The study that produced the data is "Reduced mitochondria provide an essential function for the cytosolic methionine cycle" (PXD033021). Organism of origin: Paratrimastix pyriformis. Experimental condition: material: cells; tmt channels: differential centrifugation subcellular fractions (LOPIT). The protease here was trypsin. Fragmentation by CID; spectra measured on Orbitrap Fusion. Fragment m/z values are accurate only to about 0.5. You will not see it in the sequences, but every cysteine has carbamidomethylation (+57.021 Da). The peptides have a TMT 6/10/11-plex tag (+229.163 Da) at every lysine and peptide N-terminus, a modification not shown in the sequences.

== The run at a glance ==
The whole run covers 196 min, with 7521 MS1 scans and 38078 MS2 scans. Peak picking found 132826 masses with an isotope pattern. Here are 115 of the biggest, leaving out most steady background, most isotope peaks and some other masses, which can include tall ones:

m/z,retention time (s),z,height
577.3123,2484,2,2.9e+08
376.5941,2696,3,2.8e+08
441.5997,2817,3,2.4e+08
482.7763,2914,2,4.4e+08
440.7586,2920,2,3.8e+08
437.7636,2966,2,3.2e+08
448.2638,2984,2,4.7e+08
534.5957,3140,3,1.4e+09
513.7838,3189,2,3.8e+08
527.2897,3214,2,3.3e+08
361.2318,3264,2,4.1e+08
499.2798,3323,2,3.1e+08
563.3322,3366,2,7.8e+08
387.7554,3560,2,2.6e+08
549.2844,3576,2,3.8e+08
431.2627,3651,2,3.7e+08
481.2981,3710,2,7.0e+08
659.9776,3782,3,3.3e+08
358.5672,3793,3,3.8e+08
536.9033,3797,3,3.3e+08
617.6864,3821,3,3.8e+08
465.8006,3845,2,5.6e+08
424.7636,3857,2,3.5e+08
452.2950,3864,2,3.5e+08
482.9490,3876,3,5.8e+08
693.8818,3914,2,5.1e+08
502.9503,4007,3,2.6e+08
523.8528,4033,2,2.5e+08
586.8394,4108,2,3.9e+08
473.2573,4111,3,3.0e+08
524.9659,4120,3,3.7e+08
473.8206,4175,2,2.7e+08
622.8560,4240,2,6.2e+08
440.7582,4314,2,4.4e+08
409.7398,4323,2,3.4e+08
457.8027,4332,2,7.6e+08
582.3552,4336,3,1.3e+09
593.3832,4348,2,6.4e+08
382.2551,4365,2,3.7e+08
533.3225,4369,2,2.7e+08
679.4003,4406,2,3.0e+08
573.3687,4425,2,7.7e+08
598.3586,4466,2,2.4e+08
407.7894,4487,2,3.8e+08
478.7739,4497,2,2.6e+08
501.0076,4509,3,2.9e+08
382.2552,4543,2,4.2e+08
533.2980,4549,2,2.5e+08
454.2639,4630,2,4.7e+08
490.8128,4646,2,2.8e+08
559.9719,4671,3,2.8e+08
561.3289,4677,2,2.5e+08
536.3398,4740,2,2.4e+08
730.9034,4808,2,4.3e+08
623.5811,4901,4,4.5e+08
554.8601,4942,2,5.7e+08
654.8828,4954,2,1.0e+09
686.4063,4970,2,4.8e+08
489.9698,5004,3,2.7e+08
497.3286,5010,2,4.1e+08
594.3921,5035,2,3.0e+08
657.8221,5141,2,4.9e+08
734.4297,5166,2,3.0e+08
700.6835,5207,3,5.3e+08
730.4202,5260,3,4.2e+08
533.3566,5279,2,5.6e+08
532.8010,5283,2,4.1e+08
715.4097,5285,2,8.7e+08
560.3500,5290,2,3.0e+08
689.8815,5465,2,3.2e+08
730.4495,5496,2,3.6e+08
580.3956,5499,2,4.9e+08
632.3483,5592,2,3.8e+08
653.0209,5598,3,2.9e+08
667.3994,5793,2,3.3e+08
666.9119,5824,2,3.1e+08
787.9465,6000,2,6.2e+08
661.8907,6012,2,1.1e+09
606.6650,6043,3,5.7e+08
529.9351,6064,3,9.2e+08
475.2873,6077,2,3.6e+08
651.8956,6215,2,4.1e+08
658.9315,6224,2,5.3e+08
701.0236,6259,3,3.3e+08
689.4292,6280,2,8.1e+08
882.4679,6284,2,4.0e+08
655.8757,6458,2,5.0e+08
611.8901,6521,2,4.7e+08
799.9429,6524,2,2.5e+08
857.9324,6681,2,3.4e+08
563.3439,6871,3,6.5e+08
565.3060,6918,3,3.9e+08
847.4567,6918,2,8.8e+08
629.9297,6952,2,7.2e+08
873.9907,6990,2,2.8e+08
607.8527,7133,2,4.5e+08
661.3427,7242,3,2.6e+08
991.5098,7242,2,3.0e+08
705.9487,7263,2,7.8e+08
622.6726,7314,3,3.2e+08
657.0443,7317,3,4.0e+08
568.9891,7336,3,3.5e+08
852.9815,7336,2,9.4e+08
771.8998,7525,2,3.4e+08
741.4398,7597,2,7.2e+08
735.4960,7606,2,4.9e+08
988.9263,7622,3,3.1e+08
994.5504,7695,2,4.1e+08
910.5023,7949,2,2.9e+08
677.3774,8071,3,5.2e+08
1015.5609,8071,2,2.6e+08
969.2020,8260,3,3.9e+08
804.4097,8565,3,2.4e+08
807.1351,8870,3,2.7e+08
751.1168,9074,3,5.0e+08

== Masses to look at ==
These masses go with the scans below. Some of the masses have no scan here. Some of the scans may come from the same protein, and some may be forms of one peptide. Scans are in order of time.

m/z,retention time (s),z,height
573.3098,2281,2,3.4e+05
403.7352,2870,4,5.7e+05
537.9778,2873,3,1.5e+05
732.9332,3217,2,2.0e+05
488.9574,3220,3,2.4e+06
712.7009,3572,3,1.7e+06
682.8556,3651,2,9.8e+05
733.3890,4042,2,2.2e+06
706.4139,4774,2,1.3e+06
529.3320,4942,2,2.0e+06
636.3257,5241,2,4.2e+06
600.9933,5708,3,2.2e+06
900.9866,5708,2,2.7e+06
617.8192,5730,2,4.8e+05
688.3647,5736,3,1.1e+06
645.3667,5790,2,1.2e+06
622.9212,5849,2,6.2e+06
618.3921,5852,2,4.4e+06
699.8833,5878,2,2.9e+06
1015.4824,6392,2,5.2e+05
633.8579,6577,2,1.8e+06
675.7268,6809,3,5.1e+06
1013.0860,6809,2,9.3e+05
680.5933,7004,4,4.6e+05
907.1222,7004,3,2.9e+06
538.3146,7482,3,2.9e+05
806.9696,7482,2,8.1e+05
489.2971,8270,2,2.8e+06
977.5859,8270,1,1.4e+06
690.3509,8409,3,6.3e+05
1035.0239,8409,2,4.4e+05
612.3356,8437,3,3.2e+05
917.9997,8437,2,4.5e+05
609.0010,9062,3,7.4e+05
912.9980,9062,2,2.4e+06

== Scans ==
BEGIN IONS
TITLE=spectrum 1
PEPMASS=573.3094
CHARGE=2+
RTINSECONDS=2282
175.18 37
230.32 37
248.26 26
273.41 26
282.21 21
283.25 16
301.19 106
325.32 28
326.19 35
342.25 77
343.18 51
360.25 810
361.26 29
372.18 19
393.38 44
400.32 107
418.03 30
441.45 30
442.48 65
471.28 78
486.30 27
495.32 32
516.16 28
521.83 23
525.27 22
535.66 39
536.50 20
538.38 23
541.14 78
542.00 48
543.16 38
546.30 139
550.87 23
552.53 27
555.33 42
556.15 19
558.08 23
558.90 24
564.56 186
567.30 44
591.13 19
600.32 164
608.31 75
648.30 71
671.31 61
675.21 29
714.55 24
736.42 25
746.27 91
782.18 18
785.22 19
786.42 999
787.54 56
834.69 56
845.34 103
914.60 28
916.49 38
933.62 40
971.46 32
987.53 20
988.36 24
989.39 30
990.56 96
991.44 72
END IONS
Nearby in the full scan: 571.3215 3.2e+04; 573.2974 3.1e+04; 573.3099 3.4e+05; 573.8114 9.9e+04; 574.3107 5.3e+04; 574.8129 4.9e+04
Peaks accounted for:
| m/z | ion |
|---|---|
| 175.18 | y1 |
| 301.19 | b1 |
| 342.25 | y3-H2O |
| 360.25 | y3 |
| 361.26 | y3 13C |
| 372.18 | a2 |
| 400.32 | b2 |
| 471.28 | b3 |
| 546.30 | y5 |
| 564.56 | precursor-H2O²⁺ |
| 600.32 | b4 |
| 671.31 | b5 |
| 675.21 | y6 |
| 746.27 | y7 |
| 786.42 | b6 |
| 787.54 | b6 13C |
| 845.34 | y8 |
| 914.60 | b7 |
| 971.46 | b8 |
Plausible peptides:
* AVAEADQGR, 0.99
From: Nucleolar protein 11 C-terminal domain-containing protein (PAPYR_7972, A0ABQ8UBL1)

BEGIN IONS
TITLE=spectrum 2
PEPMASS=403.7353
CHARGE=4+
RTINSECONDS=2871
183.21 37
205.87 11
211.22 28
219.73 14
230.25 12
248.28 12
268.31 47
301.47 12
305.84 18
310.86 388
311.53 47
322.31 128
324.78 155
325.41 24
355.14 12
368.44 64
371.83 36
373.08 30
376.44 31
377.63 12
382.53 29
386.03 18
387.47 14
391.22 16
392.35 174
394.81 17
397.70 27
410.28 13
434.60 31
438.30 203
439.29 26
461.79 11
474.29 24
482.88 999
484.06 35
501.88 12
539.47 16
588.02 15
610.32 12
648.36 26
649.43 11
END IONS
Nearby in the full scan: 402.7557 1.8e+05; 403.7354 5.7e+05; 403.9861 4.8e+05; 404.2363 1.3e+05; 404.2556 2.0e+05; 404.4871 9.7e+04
Peaks accounted for:
| m/z | ion |
|---|---|
| 268.31 | b3²⁺ |
| 322.31 | y6³⁺ |
| 324.78 | b4²⁺ |
| 376.44 | y1 |
| 392.35 | y8³⁺ |
| 434.60 | y5²⁺ |
| 438.30 | b2 |
| 439.29 | b2 13C |
| 482.88 | y6²⁺ |
| 648.36 | b4 |
| 649.43 | b4 13C |
Plausible peptides:
* AHPLPPCPHK, 0.99
From: Eukaryotic translation initiation factor 5 (PAPYR_3947, A0ABQ8UN48)

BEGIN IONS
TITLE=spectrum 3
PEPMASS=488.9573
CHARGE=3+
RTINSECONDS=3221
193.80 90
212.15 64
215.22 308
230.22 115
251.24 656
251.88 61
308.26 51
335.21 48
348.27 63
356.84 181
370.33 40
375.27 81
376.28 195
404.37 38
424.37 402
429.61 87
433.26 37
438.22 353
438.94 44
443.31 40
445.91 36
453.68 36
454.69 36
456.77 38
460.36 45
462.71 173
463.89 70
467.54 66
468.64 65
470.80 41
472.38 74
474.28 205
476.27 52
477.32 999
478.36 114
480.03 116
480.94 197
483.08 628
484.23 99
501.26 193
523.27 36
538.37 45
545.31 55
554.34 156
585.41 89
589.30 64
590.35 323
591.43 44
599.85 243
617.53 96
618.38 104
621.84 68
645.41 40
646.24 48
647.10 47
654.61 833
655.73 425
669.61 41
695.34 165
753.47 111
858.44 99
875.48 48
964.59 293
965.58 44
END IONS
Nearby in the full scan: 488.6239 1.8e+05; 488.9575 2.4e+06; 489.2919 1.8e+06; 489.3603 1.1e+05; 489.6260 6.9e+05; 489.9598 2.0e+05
Peaks accounted for:
| m/z | ion |
|---|---|
| 193.80 | b1²⁺ |
| 251.24 | b2²⁺ |
| 356.84 | b4²⁺ |
| 376.28 | y1 |
| 438.22 | b5²⁺ |
| 460.36 | y2-NH3 |
| 477.32 | y2 |
| 478.36 | y2 13C |
| 501.26 | b2 |
| 545.31 | b7²⁺ |
| 590.35 | y3 |
| 591.43 | y3 13C |
| 695.34 | b4-NH3 |
| 753.47 | y4 |
| 858.44 | b5-NH3 |
| 875.48 | b5 |
| 964.59 | y6 |
| 965.58 | y6 13C |
Plausible peptides:
* RDPNYITK, 0.99
From: Eukaryotic translation initiation factor 5 (PAPYR_3947, A0ABQ8UN48)

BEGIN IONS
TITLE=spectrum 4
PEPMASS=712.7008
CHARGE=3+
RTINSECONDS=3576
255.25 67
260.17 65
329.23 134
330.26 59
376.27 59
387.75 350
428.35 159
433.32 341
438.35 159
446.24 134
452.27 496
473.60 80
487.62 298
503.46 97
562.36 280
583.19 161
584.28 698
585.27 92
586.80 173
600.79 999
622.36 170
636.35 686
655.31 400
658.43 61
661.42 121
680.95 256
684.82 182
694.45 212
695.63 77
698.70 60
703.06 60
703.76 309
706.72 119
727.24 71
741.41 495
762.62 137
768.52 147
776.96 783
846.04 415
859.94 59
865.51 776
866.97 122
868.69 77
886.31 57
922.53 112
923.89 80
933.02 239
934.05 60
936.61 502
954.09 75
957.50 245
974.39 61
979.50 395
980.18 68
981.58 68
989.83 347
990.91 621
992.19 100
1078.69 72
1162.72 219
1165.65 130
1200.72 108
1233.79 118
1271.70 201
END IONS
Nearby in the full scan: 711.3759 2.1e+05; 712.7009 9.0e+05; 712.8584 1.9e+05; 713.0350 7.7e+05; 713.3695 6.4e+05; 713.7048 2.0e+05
Peaks accounted for:
| m/z | ion |
|---|---|
| 255.25 | y2-NH3 |
| 387.75 | b5²⁺ |
| 428.35 | b2-H2O |
| 433.32 | y8²⁺ |
| 446.24 | b2 |
| 452.27 | b6²⁺ |
| 503.46 | b3 |
| 584.28 | y5 |
| 585.27 | y5 13C |
| 600.79 | b9²⁺ |
| 636.35 | b10²⁺ |
| 655.31 | y6 |
| 684.82 | b11²⁺ |
| 741.41 | b12²⁺ |
| 768.52 | y7 |
| 776.96 | b13²⁺ |
| 846.04 | y16²⁺ |
| 859.94 | b15-H2O²⁺ |
| 865.51 | y8 |
| 933.02 | b16²⁺ |
| 936.61 | y9 |
| 957.50 | b7-NH3 |
| 974.39 | b7 |
| 981.58 | b17²⁺ |
| 1162.72 | y11 |
| 1200.72 | b9 |
| 1233.79 | y12 |
| 1271.70 | b10 |
Plausible peptides:
* SEGRDEAPEAPLAPSQPR, 0.99
From: Eukaryotic translation initiation factor 5 (PAPYR_3947, A0ABQ8UN48)

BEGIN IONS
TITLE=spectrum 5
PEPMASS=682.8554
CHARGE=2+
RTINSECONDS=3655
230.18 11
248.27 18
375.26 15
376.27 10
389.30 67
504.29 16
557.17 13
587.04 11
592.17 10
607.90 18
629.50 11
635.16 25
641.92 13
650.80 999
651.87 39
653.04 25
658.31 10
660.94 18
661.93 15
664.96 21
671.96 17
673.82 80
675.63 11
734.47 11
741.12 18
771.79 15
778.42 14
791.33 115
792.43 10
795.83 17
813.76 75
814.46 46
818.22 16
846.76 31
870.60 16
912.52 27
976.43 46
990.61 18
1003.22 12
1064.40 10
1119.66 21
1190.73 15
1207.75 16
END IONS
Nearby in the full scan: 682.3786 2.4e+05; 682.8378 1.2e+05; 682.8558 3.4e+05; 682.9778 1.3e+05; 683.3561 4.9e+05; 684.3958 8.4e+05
Peaks accounted for:
| m/z | ion |
|---|---|
| 389.30 | y3 |
| 673.82 | precursor-H2O²⁺ |
| 976.43 | b7 |
Plausible peptides:
* AGLNM[Oxidation]EDTIR, 0.90
From: 2-hydroxy-3-oxopropionate reductase (PAPYR_5753, A0ABQ8UJZ9)

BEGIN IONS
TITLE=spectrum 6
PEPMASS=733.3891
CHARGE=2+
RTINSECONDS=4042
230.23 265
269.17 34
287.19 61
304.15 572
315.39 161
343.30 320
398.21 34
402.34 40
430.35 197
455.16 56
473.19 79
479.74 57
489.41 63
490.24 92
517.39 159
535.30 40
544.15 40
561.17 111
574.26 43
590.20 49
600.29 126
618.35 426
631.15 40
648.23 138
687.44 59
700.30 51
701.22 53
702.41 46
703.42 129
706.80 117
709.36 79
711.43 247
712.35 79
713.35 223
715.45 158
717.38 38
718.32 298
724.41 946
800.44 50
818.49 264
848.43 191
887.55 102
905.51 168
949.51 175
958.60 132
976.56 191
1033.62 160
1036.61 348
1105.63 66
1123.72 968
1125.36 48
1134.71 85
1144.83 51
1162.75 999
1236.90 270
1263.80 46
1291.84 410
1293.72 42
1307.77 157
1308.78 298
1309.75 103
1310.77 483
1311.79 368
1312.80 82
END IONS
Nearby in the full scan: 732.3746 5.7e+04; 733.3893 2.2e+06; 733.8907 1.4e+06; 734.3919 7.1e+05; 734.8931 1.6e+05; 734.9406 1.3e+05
Peaks accounted for:
| m/z | ion |
|---|---|
| 287.19 | y2-NH3 |
| 304.15 | y2 |
| 315.39 | a1 |
| 343.30 | b1 |
| 402.34 | a2 |
| 430.35 | b2 |
| 473.19 | y4-NH3 |
| 489.41 | a3 |
| 490.24 | y4 |
| 517.39 | b3 |
| 561.17 | y5 |
| 600.29 | b4-H2O |
| 618.35 | b4 |
| 648.23 | y6 |
| 703.42 | a5 |
| 713.35 | b5-H2O |
| 717.38 | y7-H2O |
| 718.32 | y7-NH3 |
| 724.41 | precursor-H2O²⁺ |
| 800.44 | b6-H2O |
| 818.49 | b6 |
| 848.43 | y8 |
| 887.55 | b7-H2O |
| 905.51 | b7 |
| 949.51 | y9 |
| 958.60 | b8-H2O |
| 976.56 | b8 |
| 1033.62 | b9 |
| 1036.61 | y10 |
| 1105.63 | y11-H2O |
| 1123.72 | y11 |
| 1134.71 | a10 |
| 1162.75 | b10 |
| 1263.80 | a11 |
| 1291.84 | b11 |
Plausible peptides:
* LSSTISSAGEER, 0.99
From: histidine kinase (PAPYR_5602, A0ABQ8UMS0)

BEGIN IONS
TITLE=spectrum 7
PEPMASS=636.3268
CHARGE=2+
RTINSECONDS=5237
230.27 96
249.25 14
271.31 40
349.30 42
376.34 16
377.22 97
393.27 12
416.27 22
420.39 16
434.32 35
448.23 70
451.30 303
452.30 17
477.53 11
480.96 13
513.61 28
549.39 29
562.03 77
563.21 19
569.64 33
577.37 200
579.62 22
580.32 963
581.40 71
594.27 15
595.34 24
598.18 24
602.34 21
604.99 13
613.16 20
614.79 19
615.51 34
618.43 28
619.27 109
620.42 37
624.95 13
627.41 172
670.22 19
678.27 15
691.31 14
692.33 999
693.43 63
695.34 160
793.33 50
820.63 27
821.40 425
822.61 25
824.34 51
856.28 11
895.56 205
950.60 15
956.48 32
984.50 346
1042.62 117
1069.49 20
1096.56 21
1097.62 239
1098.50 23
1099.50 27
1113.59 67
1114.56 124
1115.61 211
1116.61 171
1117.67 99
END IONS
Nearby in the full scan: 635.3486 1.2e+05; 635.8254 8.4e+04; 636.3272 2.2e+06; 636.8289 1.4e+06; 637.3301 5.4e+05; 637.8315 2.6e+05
Peaks accounted for:
| m/z | ion |
|---|---|
| 349.30 | a1 |
| 377.22 | b1 |
| 434.32 | y3-NH3 |
| 451.30 | y3 |
| 452.30 | y3 13C |
| 549.39 | a3 |
| 577.37 | b3 |
| 580.32 | y4 |
| 581.40 | y4 13C |
| 627.41 | precursor-H2O²⁺ |
| 692.33 | b4 |
| 693.43 | b4 13C |
| 695.34 | y5 |
| 821.40 | b5 |
| 824.34 | y6 |
| 895.56 | y7 |
| 956.48 | a6 |
| 984.50 | b6 |
| 1097.62 | b7 |
| 1098.50 | b7 13C |
Plausible peptides:
* FAEDEYLR, 0.99
From: Eukaryotic translation initiation factor 5 (PAPYR_3947, A0ABQ8UN48)

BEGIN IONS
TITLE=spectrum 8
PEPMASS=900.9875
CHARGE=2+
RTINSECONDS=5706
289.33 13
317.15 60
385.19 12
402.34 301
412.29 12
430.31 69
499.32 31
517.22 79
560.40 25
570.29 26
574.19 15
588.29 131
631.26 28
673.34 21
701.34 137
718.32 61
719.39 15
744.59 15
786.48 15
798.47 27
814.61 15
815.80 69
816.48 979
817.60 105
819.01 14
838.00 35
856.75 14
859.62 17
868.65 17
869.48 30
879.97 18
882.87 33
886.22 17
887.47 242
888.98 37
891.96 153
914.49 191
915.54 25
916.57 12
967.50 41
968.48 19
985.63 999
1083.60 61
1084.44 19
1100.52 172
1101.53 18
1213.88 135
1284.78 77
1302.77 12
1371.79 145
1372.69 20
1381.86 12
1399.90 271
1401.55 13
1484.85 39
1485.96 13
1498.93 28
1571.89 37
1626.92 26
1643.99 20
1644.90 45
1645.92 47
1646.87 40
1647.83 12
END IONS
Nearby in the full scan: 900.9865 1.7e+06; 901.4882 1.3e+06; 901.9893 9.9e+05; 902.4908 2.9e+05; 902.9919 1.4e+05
Peaks accounted for:
| m/z | ion |
|---|---|
| 317.15 | b1 |
| 402.34 | y4 or a2 |
| 430.31 | b2 |
| 560.40 | a4 |
| 570.29 | b4-H2O |
| 588.29 | b4 |
| 631.26 | y7 |
| 673.34 | a5 |
| 701.34 | b5 or y8-NH3 |
| 718.32 | y8 |
| 719.39 | y8 13C |
| 798.47 | b6-H2O |
| 816.48 | b6 |
| 869.48 | b7-H2O |
| 887.47 | b7 |
| 891.96 | precursor-H2O²⁺ |
| 914.49 | y10 |
| 915.54 | y10 13C |
| 985.63 | y11 |
| 1100.52 | y12 |
| 1101.53 | y12 13C |
| 1213.88 | y13 |
| 1371.79 | y15 |
| 1372.69 | y15 13C |
| 1399.90 | b13 |
| 1484.85 | y16 |
| 1485.96 | y16 13C |
| 1498.93 | b14 |
| 1626.92 | b16 |
Plausible peptides:
* SISALDAPVSGGDVGAR, 0.99
From: 2-hydroxy-3-oxopropionate reductase (PAPYR_5753, A0ABQ8UJZ9)

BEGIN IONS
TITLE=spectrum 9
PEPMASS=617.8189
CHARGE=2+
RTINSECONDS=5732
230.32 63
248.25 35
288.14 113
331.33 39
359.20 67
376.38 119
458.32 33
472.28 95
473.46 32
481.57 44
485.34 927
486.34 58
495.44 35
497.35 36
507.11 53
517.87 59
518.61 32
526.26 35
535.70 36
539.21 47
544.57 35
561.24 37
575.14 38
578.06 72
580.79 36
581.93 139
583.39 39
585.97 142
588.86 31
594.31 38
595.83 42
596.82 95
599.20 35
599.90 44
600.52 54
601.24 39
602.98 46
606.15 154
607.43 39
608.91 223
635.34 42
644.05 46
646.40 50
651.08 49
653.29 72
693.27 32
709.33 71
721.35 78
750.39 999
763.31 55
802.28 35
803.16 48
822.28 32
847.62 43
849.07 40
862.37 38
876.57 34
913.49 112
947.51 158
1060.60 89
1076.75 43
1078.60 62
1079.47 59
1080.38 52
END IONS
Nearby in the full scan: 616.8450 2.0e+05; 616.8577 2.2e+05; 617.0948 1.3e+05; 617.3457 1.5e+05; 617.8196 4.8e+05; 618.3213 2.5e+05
Peaks accounted for:
| m/z | ion |
|---|---|
| 331.33 | a1 |
| 359.20 | b1 |
| 472.28 | b2 |
| 473.46 | b2 13C |
| 485.34 | y3 |
| 486.34 | y3 13C |
| 607.43 | a3 |
| 608.91 | precursor-H2O²⁺ |
| 635.34 | b3 |
| 750.39 | b4 |
| 763.31 | y5 |
| 913.49 | b5 |
| 1060.60 | b6 |
Plausible peptides:
* EIYN[Deamidated]YFR, 0.99
From: Transaldolase (PAPYR_925, A0ABQ8UW30)

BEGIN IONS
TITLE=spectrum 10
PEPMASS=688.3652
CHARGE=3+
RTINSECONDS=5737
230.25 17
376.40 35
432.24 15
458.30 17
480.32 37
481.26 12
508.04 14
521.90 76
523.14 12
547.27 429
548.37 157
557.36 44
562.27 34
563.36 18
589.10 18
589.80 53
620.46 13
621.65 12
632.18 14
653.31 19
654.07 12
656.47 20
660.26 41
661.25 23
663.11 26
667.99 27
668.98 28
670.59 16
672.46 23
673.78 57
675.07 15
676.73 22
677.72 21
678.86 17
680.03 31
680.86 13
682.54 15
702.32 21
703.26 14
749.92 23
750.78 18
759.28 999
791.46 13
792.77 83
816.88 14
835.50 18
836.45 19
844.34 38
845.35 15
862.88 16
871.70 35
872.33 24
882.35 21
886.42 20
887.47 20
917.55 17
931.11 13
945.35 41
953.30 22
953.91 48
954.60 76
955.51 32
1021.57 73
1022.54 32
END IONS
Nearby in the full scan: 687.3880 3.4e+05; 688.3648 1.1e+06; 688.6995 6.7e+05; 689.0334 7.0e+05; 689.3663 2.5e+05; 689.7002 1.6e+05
Peaks accounted for:
| m/z | ion |
|---|---|
| 480.32 | y4 |
| 481.26 | y4 13C |
| 521.90 | b7²⁺ |
| 547.27 | b3 |
| 548.37 | b3 13C |
| 660.26 | b4 |
| 661.25 | b4 13C |
| 702.32 | y12²⁺ |
| 759.28 | y13²⁺ |
| 792.77 | b12²⁺ |
| 871.70 | b14²⁺ |
| 886.42 | b6 |
| 1021.57 | y9 |
| 1022.54 | y9 13C |
Plausible peptides:
* AMDIPERPLTTESAFR, 0.99
From: Transaldolase (PAPYR_925, A0ABQ8UW30)

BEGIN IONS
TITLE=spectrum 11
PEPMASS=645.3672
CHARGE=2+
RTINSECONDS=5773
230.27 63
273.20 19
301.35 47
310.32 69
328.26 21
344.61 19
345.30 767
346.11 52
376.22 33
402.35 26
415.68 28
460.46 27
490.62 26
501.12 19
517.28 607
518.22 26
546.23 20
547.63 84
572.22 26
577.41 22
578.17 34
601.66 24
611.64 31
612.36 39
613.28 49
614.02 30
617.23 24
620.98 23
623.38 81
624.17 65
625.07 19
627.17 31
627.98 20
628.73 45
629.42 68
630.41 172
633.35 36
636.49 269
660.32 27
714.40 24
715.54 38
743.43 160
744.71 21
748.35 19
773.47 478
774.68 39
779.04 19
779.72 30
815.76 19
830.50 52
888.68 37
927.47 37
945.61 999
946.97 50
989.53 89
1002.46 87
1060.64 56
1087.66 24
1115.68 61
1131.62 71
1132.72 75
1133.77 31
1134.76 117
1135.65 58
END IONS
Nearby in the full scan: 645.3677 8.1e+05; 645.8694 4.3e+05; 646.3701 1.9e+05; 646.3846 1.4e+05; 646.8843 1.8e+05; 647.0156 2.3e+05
Peaks accounted for:
| m/z | ion |
|---|---|
| 273.20 | a1 |
| 301.35 | b1 |
| 328.26 | y3-NH3 |
| 345.30 | y3 |
| 402.35 | b2 |
| 517.28 | b3 |
| 518.22 | b3 13C |
| 612.36 | b4-H2O |
| 630.41 | b4 |
| 636.49 | precursor-H2O²⁺ |
| 660.32 | y6 |
| 743.43 | b5 |
| 773.47 | y7 |
| 830.50 | b6 |
| 927.47 | b7-H2O |
| 945.61 | b7 |
| 989.53 | y9 |
| 1002.46 | b8 |
| 1087.66 | a9 |
| 1115.68 | b9 |
Plausible peptides:
* ATDLLSDGIR, 0.99
From: Transaldolase (PAPYR_925, A0ABQ8UW30)

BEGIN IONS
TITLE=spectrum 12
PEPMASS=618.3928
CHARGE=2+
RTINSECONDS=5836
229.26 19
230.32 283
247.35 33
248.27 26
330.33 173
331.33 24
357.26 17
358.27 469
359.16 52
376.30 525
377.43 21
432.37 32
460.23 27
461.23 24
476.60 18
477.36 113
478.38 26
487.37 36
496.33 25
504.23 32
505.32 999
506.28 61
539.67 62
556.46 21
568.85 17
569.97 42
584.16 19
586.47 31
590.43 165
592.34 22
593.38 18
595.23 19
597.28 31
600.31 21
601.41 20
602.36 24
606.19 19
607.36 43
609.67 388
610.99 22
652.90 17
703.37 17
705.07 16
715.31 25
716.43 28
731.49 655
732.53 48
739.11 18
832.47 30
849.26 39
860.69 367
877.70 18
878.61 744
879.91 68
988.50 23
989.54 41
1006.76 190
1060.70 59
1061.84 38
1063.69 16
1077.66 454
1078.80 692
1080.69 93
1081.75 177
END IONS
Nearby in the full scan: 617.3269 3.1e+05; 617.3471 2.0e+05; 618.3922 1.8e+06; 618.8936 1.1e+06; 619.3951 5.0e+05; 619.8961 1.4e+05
Peaks accounted for: no assignments
Plausible peptides: not identified

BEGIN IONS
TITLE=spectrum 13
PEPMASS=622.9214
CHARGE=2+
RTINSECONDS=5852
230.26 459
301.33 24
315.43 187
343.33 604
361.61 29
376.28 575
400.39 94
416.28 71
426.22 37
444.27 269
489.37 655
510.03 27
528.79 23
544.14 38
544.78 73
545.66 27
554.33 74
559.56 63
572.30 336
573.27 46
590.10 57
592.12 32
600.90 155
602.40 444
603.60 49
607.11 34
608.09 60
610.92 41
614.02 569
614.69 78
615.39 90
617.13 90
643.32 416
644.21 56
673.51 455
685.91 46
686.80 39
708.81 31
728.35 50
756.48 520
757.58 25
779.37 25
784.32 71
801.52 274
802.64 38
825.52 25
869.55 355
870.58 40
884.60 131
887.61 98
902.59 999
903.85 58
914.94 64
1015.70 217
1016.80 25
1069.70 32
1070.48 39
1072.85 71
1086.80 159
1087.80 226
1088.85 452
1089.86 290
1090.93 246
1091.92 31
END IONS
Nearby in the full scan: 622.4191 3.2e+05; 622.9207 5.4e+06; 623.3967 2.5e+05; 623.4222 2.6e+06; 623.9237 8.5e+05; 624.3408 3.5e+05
Peaks accounted for:
| m/z | ion |
|---|---|
| 343.33 | b1 |
| 376.28 | y1 |
| 416.28 | a2 |
| 426.22 | b2-H2O |
| 444.27 | b2 |
| 489.37 | y2 |
| 554.33 | b3-H2O |
| 572.30 | b3 |
| 573.27 | b3 13C |
| 602.40 | y3 |
| 603.60 | y3 13C |
| 614.02 | precursor-H2O²⁺ |
| 615.39 | a4 |
| 643.32 | b4 |
| 644.21 | b4 13C |
| 673.51 | y4 |
| 756.48 | b5 |
| 757.58 | b5 13C |
| 801.52 | y5 |
| 802.64 | y5 13C |
| 869.55 | b6 |
| 870.58 | b6 13C |
| 884.60 | y6-H2O |
| 902.59 | y6 |
Plausible peptides:
* LTQAILK, 0.99
From: Eukaryotic translation initiation factor 5 (PAPYR_3947, A0ABQ8UN48)

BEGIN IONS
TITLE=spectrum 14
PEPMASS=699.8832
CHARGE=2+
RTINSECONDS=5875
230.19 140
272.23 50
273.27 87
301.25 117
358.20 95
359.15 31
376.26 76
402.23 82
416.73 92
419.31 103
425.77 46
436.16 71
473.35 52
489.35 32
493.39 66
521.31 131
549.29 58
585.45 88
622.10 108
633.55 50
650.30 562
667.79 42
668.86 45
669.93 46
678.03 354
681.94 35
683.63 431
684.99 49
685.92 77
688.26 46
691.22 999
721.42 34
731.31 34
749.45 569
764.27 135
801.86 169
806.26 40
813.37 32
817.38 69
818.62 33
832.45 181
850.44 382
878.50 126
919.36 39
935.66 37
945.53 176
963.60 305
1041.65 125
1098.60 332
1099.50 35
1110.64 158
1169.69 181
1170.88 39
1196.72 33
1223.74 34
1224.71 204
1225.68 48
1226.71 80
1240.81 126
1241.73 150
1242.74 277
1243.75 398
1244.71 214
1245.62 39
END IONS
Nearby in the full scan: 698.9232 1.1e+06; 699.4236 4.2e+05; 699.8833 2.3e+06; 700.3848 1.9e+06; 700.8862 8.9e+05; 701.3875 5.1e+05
Peaks accounted for:
| m/z | ion |
|---|---|
| 272.23 | y2-NH3 |
| 273.27 | a1 |
| 301.25 | b1 |
| 358.20 | b2 |
| 359.15 | b2 13C |
| 419.31 | y3-NH3 |
| 436.16 | y3 |
| 493.39 | a3 |
| 521.31 | b3 |
| 549.29 | y4 |
| 650.30 | y5 or b4 |
| 691.22 | precursor-H2O²⁺ |
| 721.42 | a5 |
| 749.45 | y6 |
| 832.45 | b6-H2O |
| 850.44 | b6 |
| 878.50 | y7 |
| 935.66 | a7 |
| 945.53 | b7-H2O |
| 963.60 | b7 |
| 1041.65 | y8 |
| 1098.60 | y9 |
| 1099.50 | y9 13C |
| 1110.64 | b8 |
| 1196.72 | a9 |
| 1224.71 | b9 |
| 1225.68 | b9 13C |
Plausible peptides:
* AGYEVTIFNR, 0.99
From: 2-hydroxy-3-oxopropionate reductase (PAPYR_5753, A0ABQ8UJZ9)

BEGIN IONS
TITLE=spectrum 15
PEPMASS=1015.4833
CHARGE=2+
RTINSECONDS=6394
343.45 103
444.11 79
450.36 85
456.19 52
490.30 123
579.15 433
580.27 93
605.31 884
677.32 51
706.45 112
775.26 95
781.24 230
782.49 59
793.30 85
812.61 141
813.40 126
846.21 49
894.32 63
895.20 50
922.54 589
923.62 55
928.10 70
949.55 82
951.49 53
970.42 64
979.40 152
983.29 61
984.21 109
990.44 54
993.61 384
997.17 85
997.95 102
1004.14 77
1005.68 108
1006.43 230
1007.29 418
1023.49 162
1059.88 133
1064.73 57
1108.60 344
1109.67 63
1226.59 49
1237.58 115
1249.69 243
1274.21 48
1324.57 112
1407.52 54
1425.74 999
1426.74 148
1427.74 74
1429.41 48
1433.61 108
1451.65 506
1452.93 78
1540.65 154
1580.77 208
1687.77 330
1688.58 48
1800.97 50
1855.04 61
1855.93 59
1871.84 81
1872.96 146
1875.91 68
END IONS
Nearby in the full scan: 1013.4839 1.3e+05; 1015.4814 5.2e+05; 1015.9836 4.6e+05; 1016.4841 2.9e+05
Peaks accounted for:
| m/z | ion |
|---|---|
| 343.45 | b1 |
| 450.36 | y3 |
| 456.19 | y7²⁺ |
| 490.30 | b2 |
| 579.15 | y4 |
| 580.27 | y4 13C |
| 605.31 | b3 |
| 677.32 | y5-NH3 |
| 706.45 | b4 |
| 781.24 | y6 |
| 793.30 | b5 |
| 922.54 | b6 |
| 923.62 | b6 13C |
| 990.44 | y8-NH3 |
| 1006.43 | precursor-H2O²⁺ |
| 1023.49 | b7 |
| 1108.60 | y9 |
| 1109.67 | y9 13C |
| 1237.58 | y10 |
| 1249.69 | b9 |
| 1324.57 | y11 |
| 1407.52 | y12-H2O |
| 1425.74 | y12 |
| 1426.74 | y12 13C |
| 1433.61 | b11-H2O |
| 1451.65 | b11 |
| 1540.65 | y13 |
| 1580.77 | b12 |
| 1687.77 | y14 |
| 1688.58 | y14 13C |
Plausible peptides:
* LFDTSETPESDEQFR, 0.99
From: Serine/threonine-protein kinase EDR1 (PAPYR_1625, A0ABQ8UV07)

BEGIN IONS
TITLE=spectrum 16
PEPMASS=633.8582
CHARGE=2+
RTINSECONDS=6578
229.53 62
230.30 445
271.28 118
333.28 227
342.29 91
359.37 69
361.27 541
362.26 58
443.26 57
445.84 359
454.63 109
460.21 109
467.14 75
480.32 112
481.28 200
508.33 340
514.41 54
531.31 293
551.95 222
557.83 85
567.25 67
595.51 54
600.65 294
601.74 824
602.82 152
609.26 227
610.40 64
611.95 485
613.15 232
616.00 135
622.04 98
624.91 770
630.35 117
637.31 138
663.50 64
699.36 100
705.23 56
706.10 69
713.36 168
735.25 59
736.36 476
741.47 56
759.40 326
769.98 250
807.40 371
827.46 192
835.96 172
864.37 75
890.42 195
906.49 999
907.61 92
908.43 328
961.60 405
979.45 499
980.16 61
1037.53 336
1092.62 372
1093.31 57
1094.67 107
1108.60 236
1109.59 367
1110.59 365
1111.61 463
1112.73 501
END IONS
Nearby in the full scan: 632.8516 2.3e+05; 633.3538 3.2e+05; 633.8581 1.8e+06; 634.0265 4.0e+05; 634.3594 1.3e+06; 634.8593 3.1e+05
Peaks accounted for:
| m/z | ion |
|---|---|
| 333.28 | a1 |
| 342.29 | y3-NH3 |
| 359.37 | y3 |
| 361.27 | b1 |
| 362.26 | b1 13C |
| 443.26 | y4-NH3 |
| 460.21 | y4 |
| 480.32 | a2 |
| 508.33 | b2 |
| 514.41 | y5-NH3 |
| 531.31 | y5 |
| 609.26 | a3 |
| 624.91 | precursor-H2O²⁺ |
| 630.35 | y6 |
| 637.31 | b3 |
| 736.36 | b4 |
| 741.47 | y7-H2O |
| 759.40 | y7 |
| 807.40 | b5 |
| 890.42 | b6-H2O |
| 906.49 | y8 |
| 907.61 | y8 13C |
| 908.43 | b6 |
| 979.45 | b7 |
| 1092.62 | b8 |
Plausible peptides:
* MFEVATALR, 0.99
From: Eukaryotic translation initiation factor 5 (PAPYR_3947, A0ABQ8UN48)

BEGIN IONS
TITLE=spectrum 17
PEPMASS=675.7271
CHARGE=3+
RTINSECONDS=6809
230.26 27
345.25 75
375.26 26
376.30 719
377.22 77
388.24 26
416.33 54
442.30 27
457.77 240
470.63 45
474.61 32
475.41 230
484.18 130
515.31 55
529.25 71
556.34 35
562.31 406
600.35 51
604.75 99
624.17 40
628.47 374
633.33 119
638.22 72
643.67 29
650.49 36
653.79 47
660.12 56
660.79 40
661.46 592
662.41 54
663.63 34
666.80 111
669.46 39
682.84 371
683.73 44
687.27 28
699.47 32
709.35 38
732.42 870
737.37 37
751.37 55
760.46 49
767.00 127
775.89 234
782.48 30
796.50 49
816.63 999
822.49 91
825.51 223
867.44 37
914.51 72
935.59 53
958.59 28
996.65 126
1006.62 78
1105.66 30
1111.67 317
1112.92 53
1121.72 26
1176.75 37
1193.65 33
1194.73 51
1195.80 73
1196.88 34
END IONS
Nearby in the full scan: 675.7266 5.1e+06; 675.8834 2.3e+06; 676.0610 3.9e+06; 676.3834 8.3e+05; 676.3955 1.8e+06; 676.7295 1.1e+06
Peaks accounted for:
| m/z | ion |
|---|---|
| 376.30 | y1 |
| 377.22 | y1 13C |
| 416.33 | a2 |
| 457.77 | y7²⁺ |
| 475.41 | y2 |
| 556.34 | b9²⁺ |
| 562.31 | y3 |
| 604.75 | b10²⁺ |
| 628.47 | b4 |
| 633.33 | b11²⁺ |
| 661.46 | y4 |
| 662.41 | y4 13C |
| 682.84 | b12²⁺ |
| 699.47 | y12²⁺ |
| 732.42 | b13²⁺ |
| 760.46 | y5 |
| 767.00 | b14-H2O²⁺ |
| 775.89 | b14²⁺ |
| 796.50 | b6 |
| 816.63 | b15-H2O²⁺ |
| 825.51 | b15²⁺ |
| 996.65 | b8 |
| 1111.67 | b9 |
Plausible peptides:
* VDAIPAAEDPGVVSVK, 0.99
From: Transaldolase (PAPYR_925, A0ABQ8UW30)

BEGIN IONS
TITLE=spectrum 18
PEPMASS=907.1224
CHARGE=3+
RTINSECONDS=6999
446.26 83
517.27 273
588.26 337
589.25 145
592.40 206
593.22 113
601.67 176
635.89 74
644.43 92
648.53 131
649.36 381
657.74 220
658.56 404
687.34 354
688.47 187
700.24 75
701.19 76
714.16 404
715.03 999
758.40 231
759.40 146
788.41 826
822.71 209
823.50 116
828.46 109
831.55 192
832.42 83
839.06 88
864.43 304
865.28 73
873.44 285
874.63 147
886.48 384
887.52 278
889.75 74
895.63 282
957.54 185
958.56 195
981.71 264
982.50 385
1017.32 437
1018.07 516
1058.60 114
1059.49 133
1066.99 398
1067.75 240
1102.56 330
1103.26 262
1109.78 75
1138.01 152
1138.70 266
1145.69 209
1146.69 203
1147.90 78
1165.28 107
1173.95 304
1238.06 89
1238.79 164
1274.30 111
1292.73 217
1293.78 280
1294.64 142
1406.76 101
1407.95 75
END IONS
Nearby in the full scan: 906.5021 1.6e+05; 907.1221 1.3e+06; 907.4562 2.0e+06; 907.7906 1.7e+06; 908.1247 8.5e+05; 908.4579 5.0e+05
Peaks accounted for:
| m/z | ion |
|---|---|
| 446.26 | y4 |
| 517.27 | y5 |
| 588.26 | y6 |
| 589.25 | y6 13C |
| 657.74 | b9²⁺ |
| 687.34 | y7 |
| 688.47 | y7 13C |
| 758.40 | y8 |
| 759.40 | y8 13C |
| 831.55 | b12²⁺ |
| 886.48 | y9 |
| 887.52 | y9 13C |
| 957.54 | y10 |
| 981.71 | b15²⁺ |
| 1017.32 | b16²⁺ |
| 1058.60 | y11 |
| 1066.99 | b17²⁺ |
| 1138.01 | b19²⁺ |
| 1145.69 | y12 |
| 1238.06 | b21²⁺ |
| 1292.73 | y13 |
Plausible peptides:
* EGIHCNCTLIFSTAQAVAAAEAR, 0.99
From: Transaldolase (PAPYR_925, A0ABQ8UW30)

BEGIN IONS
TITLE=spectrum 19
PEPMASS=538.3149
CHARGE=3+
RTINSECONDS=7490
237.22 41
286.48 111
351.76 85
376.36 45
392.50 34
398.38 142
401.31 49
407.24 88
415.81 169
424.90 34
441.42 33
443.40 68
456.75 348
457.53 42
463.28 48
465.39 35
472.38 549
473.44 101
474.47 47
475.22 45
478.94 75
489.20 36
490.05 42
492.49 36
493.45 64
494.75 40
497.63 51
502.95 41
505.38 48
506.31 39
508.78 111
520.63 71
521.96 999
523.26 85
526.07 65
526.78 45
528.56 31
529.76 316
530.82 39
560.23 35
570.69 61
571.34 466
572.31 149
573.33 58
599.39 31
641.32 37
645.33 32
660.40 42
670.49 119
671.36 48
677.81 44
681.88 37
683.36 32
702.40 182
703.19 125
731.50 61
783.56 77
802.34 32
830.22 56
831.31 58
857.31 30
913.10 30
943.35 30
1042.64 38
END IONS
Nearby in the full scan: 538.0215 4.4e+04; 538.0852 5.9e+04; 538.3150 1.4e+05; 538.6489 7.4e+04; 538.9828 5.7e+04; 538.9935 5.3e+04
Peaks accounted for:
| m/z | ion |
|---|---|
| 286.48 | y5²⁺ |
| 392.50 | y7²⁺ |
| 415.81 | b6²⁺ |
| 472.38 | b7²⁺ |
| 521.96 | b8²⁺ |
| 571.34 | y5 |
| 572.31 | y5 13C |
| 660.40 | b4 |
| 670.49 | y6 |
| 671.36 | y6 13C |
| 731.50 | b5 |
| 783.56 | y7 |
| 1042.64 | b8 |
Plausible peptides:
* VMAEAVLVPEGLR, 0.90
From: Serine/threonine-protein kinase EDR1 (PAPYR_1625, A0ABQ8UV07)

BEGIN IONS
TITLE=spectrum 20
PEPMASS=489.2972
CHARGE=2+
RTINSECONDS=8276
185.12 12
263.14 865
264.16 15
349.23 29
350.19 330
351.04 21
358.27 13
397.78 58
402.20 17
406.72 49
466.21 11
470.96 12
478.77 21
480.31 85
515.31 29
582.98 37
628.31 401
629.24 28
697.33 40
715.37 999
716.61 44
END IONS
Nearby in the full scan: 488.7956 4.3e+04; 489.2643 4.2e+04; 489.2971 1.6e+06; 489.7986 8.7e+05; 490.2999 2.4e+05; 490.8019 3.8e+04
Peaks accounted for:
| m/z | ion |
|---|---|
| 263.14 | y2 |
| 350.19 | y3 |
| 351.04 | y3 13C |
| 402.20 | b2 |
| 480.31 | precursor-H2O²⁺ |
| 515.31 | b3 |
| 628.31 | b4 |
| 629.24 | b4 13C |
| 697.33 | b5-H2O |
| 715.37 | b5 |
Plausible peptides:
* ATLISPF, 0.98
From: Transaldolase (PAPYR_925, A0ABQ8UW30)

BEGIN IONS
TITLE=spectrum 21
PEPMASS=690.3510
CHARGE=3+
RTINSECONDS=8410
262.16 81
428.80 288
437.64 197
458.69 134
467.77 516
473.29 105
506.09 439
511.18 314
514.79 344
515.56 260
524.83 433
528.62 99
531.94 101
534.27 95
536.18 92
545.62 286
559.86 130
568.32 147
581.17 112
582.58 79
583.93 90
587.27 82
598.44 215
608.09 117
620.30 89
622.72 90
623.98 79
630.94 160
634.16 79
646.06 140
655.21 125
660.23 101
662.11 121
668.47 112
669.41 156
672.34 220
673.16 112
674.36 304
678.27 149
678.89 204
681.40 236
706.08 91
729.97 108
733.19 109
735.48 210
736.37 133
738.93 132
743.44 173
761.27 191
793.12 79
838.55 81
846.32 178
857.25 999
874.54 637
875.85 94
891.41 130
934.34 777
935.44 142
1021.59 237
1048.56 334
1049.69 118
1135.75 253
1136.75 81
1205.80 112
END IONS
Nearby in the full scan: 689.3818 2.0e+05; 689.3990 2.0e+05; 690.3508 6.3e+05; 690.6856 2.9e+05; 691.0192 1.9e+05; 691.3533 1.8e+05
Peaks accounted for:
| m/z | ion |
|---|---|
| 467.77 | y7²⁺ |
| 511.18 | b7²⁺ |
| 524.83 | y8²⁺ |
| 568.32 | b8²⁺ |
| 587.27 | b3 |
| 598.44 | y9²⁺ |
| 608.09 | b9-H2O²⁺ |
| 646.06 | y10-H2O²⁺ |
| 655.21 | y10²⁺ |
| 674.36 | y5 or b4 |
| 743.44 | b5-H2O |
| 874.54 | b6 |
| 891.41 | b13²⁺ |
| 934.34 | y7 |
| 935.44 | y7 13C |
| 1021.59 | b7 |
| 1048.56 | y8 |
| 1049.69 | y8 13C |
| 1135.75 | b8 |
| 1136.75 | b8 13C |
Plausible peptides:
* EDLSSLFNPYEQELR, 0.99
From: histidine kinase (PAPYR_5602, A0ABQ8UMS0)

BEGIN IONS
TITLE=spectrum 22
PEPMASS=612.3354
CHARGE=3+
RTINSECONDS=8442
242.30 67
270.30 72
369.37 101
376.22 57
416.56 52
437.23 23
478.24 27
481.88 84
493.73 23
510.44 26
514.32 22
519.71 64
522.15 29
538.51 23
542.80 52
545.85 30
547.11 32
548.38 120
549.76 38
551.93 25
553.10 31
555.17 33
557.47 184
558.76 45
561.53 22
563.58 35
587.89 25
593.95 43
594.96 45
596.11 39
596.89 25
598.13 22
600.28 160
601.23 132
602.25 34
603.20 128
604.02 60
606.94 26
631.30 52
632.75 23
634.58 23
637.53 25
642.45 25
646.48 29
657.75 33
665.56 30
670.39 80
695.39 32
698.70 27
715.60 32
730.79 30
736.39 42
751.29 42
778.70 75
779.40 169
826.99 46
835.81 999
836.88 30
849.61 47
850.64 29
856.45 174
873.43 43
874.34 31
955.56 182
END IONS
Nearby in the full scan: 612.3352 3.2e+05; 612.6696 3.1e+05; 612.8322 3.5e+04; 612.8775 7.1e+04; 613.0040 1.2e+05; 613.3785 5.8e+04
Peaks accounted for:
| m/z | ion |
|---|---|
| 481.88 | b6²⁺ |
| 522.15 | b2 |
| 603.20 | b8²⁺ |
| 631.30 | y5 |
| 736.39 | b4 |
| 779.40 | b11²⁺ |
| 835.81 | b12²⁺ |
| 849.61 | b5 |
| 850.64 | b5 13C |
| 856.45 | y7-NH3 |
| 873.43 | y7 |
| 874.34 | y7 13C |
Plausible peptides:
* EYLTLLNQSHQLF, 0.99
From: Eukaryotic translation initiation factor 5 (PAPYR_3947, A0ABQ8UN48)

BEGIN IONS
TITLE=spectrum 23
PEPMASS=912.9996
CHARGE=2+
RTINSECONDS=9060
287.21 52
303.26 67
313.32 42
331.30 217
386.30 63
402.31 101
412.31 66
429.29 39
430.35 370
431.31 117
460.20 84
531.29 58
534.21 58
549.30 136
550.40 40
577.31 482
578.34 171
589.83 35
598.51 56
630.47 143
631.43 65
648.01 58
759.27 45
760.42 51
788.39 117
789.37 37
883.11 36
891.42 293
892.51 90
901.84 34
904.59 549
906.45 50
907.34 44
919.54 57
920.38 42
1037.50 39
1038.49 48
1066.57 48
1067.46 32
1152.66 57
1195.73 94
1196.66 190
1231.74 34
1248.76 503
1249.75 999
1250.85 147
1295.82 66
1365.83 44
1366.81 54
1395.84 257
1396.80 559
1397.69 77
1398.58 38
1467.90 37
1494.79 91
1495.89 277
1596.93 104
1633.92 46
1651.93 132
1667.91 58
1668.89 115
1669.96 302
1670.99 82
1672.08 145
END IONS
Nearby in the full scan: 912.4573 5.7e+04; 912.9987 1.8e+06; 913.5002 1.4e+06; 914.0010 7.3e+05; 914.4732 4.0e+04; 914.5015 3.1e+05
Relative to scan 16, the neutral mass is about 558.28 Da heavier. The peaks in common include that scan's y4, y5, y6 and y8. Shifted by that mass: scan 16's b1 to 919.54 (b6 here), b2 to 1066.57 (b7 here), b3 to 1195.73 (b8 here), b5 to 1365.83 (b10 here).
Peaks accounted for:
| m/z | ion |
|---|---|
| 303.26 | a1 |
| 331.30 | b1 |
| 402.31 | a2 |
| 412.31 | b2-H2O |
| 430.35 | b2 |
| 431.31 | b2 13C |
| 460.20 | y4 |
| 531.29 | y5 |
| 549.30 | a3 |
| 577.31 | b3 |
| 578.34 | b3 13C |
| 630.47 | y6 |
| 631.43 | y6 13C |
| 760.42 | a5 |
| 788.39 | b5 |
| 789.37 | b5 13C |
| 891.42 | a6 |
| 906.45 | y8 |
| 919.54 | b6 |
| 920.38 | b6 13C |
| 1037.50 | y9 |
| 1066.57 | b7 |
| 1067.46 | b7 13C |
| 1195.73 | b8 |
| 1231.74 | y11-NH3 |
| 1248.76 | y11 |
| 1365.83 | b10 |
| 1395.84 | y12 |
| 1494.79 | y13 |
| 1633.92 | b13-NH3 |
Plausible peptides:
* TVFPNMFEVATALR, 0.99
From: Eukaryotic translation initiation factor 5 (PAPYR_3947, A0ABQ8UN48)

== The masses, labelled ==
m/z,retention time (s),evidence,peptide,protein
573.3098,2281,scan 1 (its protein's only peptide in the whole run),AVAEADQGR,Nucleolar protein 11 C-terminal domain-containing protein (A0ABQ8UBL1) (rests on one peptide)
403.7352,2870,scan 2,AHPLPPCPHK,Eukaryotic translation initiation factor 5 (A0ABQ8UN48)
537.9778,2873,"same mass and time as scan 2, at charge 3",AHPLPPCPHK,Eukaryotic translation initiation factor 5 (A0ABQ8UN48)
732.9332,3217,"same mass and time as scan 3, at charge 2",RDPNYITK,Eukaryotic translation initiation factor 5 (A0ABQ8UN48)
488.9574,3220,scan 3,RDPNYITK,Eukaryotic translation initiation factor 5 (A0ABQ8UN48)
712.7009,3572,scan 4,SEGRDEAPEAPLAPSQPR,Eukaryotic translation initiation factor 5 (A0ABQ8UN48)
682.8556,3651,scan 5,AGLNM[Oxidation]EDTIR,2-hydroxy-3-oxopropionate reductase (A0ABQ8UJZ9)
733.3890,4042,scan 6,LSSTISSAGEER,histidine kinase (A0ABQ8UMS0)
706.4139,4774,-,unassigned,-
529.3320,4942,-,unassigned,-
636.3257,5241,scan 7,FAEDEYLR,Eukaryotic translation initiation factor 5 (A0ABQ8UN48)
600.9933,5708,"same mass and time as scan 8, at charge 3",SISALDAPVSGGDVGAR,2-hydroxy-3-oxopropionate reductase (A0ABQ8UJZ9)
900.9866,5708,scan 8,SISALDAPVSGGDVGAR,2-hydroxy-3-oxopropionate reductase (A0ABQ8UJZ9)
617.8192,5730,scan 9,EIYN[Deamidated]YFR,Transaldolase (A0ABQ8UW30)
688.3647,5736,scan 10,AMDIPERPLTTESAFR,Transaldolase (A0ABQ8UW30)
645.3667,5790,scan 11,ATDLLSDGIR,Transaldolase (A0ABQ8UW30)
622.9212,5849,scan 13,LTQAILK,Eukaryotic translation initiation factor 5 (A0ABQ8UN48)
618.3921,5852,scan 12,unassigned,-
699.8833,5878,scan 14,AGYEVTIFNR,2-hydroxy-3-oxopropionate reductase (A0ABQ8UJZ9)
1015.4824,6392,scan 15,LFDTSETPESDEQFR,Serine/threonine-protein kinase EDR1 (A0ABQ8UV07)
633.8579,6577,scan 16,MFEVATALR,Eukaryotic translation initiation factor 5 (A0ABQ8UN48)
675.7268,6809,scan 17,VDAIPAAEDPGVVSVK,Transaldolase (A0ABQ8UW30)
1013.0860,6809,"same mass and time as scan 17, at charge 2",VDAIPAAEDPGVVSVK,Transaldolase (A0ABQ8UW30)
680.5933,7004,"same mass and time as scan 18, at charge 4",EGIHCNCTLIFSTAQAVAAAEAR,Transaldolase (A0ABQ8UW30)
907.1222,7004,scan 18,EGIHCNCTLIFSTAQAVAAAEAR,Transaldolase (A0ABQ8UW30)
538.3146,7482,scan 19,VMAEAVLVPEGLR,Serine/threonine-protein kinase EDR1 (A0ABQ8UV07)
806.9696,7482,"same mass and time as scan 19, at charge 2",VMAEAVLVPEGLR,Serine/threonine-protein kinase EDR1 (A0ABQ8UV07)
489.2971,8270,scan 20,ATLISPF,Transaldolase (A0ABQ8UW30)
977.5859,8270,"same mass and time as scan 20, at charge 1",ATLISPF,Transaldolase (A0ABQ8UW30)
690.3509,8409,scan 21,EDLSSLFNPYEQELR,histidine kinase (A0ABQ8UMS0)
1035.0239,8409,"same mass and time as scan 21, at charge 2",EDLSSLFNPYEQELR,histidine kinase (A0ABQ8UMS0)
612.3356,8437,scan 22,EYLTLLNQSHQLF,Eukaryotic translation initiation factor 5 (A0ABQ8UN48)
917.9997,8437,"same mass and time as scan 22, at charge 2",EYLTLLNQSHQLF,Eukaryotic translation initiation factor 5 (A0ABQ8UN48)
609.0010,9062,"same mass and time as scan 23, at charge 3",TVFPNMFEVATALR,Eukaryotic translation initiation factor 5 (A0ABQ8UN48)
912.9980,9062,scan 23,TVFPNMFEVATALR,Eukaryotic translation initiation factor 5 (A0ABQ8UN48)

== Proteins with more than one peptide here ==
- Scans 2, 3, 4, 7, 13, 16, 22 and 23: 8 peptides of Eukaryotic translation initiation factor 5 (PAPYR_3947, A0ABQ8UN48). These scans cover residues 36-48, 445-454, 536-553, 980-987, 1071-1092 and 1172-1178 of its 1515 residues.
- Scans 5, 8 and 14: 3 peptides of 2-hydroxy-3-oxopropionate reductase (PAPYR_5753, A0ABQ8UJZ9). These scans cover residues 28-37, 118-134 and 200-209 of its 323 residues.
- Scans 6 and 21: 2 peptides of histidine kinase (PAPYR_5602, A0ABQ8UMS0). These scans cover residues 47-58 and 150-164 of its 5354 residues.
- Scans 9, 10, 11, 17, 18 and 20: 6 peptides of Transaldolase (PAPYR_925, A0ABQ8UW30). These scans cover residues 640-669, 683-705, 761-776 and 785-794 of its 812 residues.
- Scans 15 and 19: 2 peptides of Serine/threonine-protein kinase EDR1 (PAPYR_1625, A0ABQ8UV07). These scans cover residues 1039-1051 and 1283-1297 of its 1587 residues.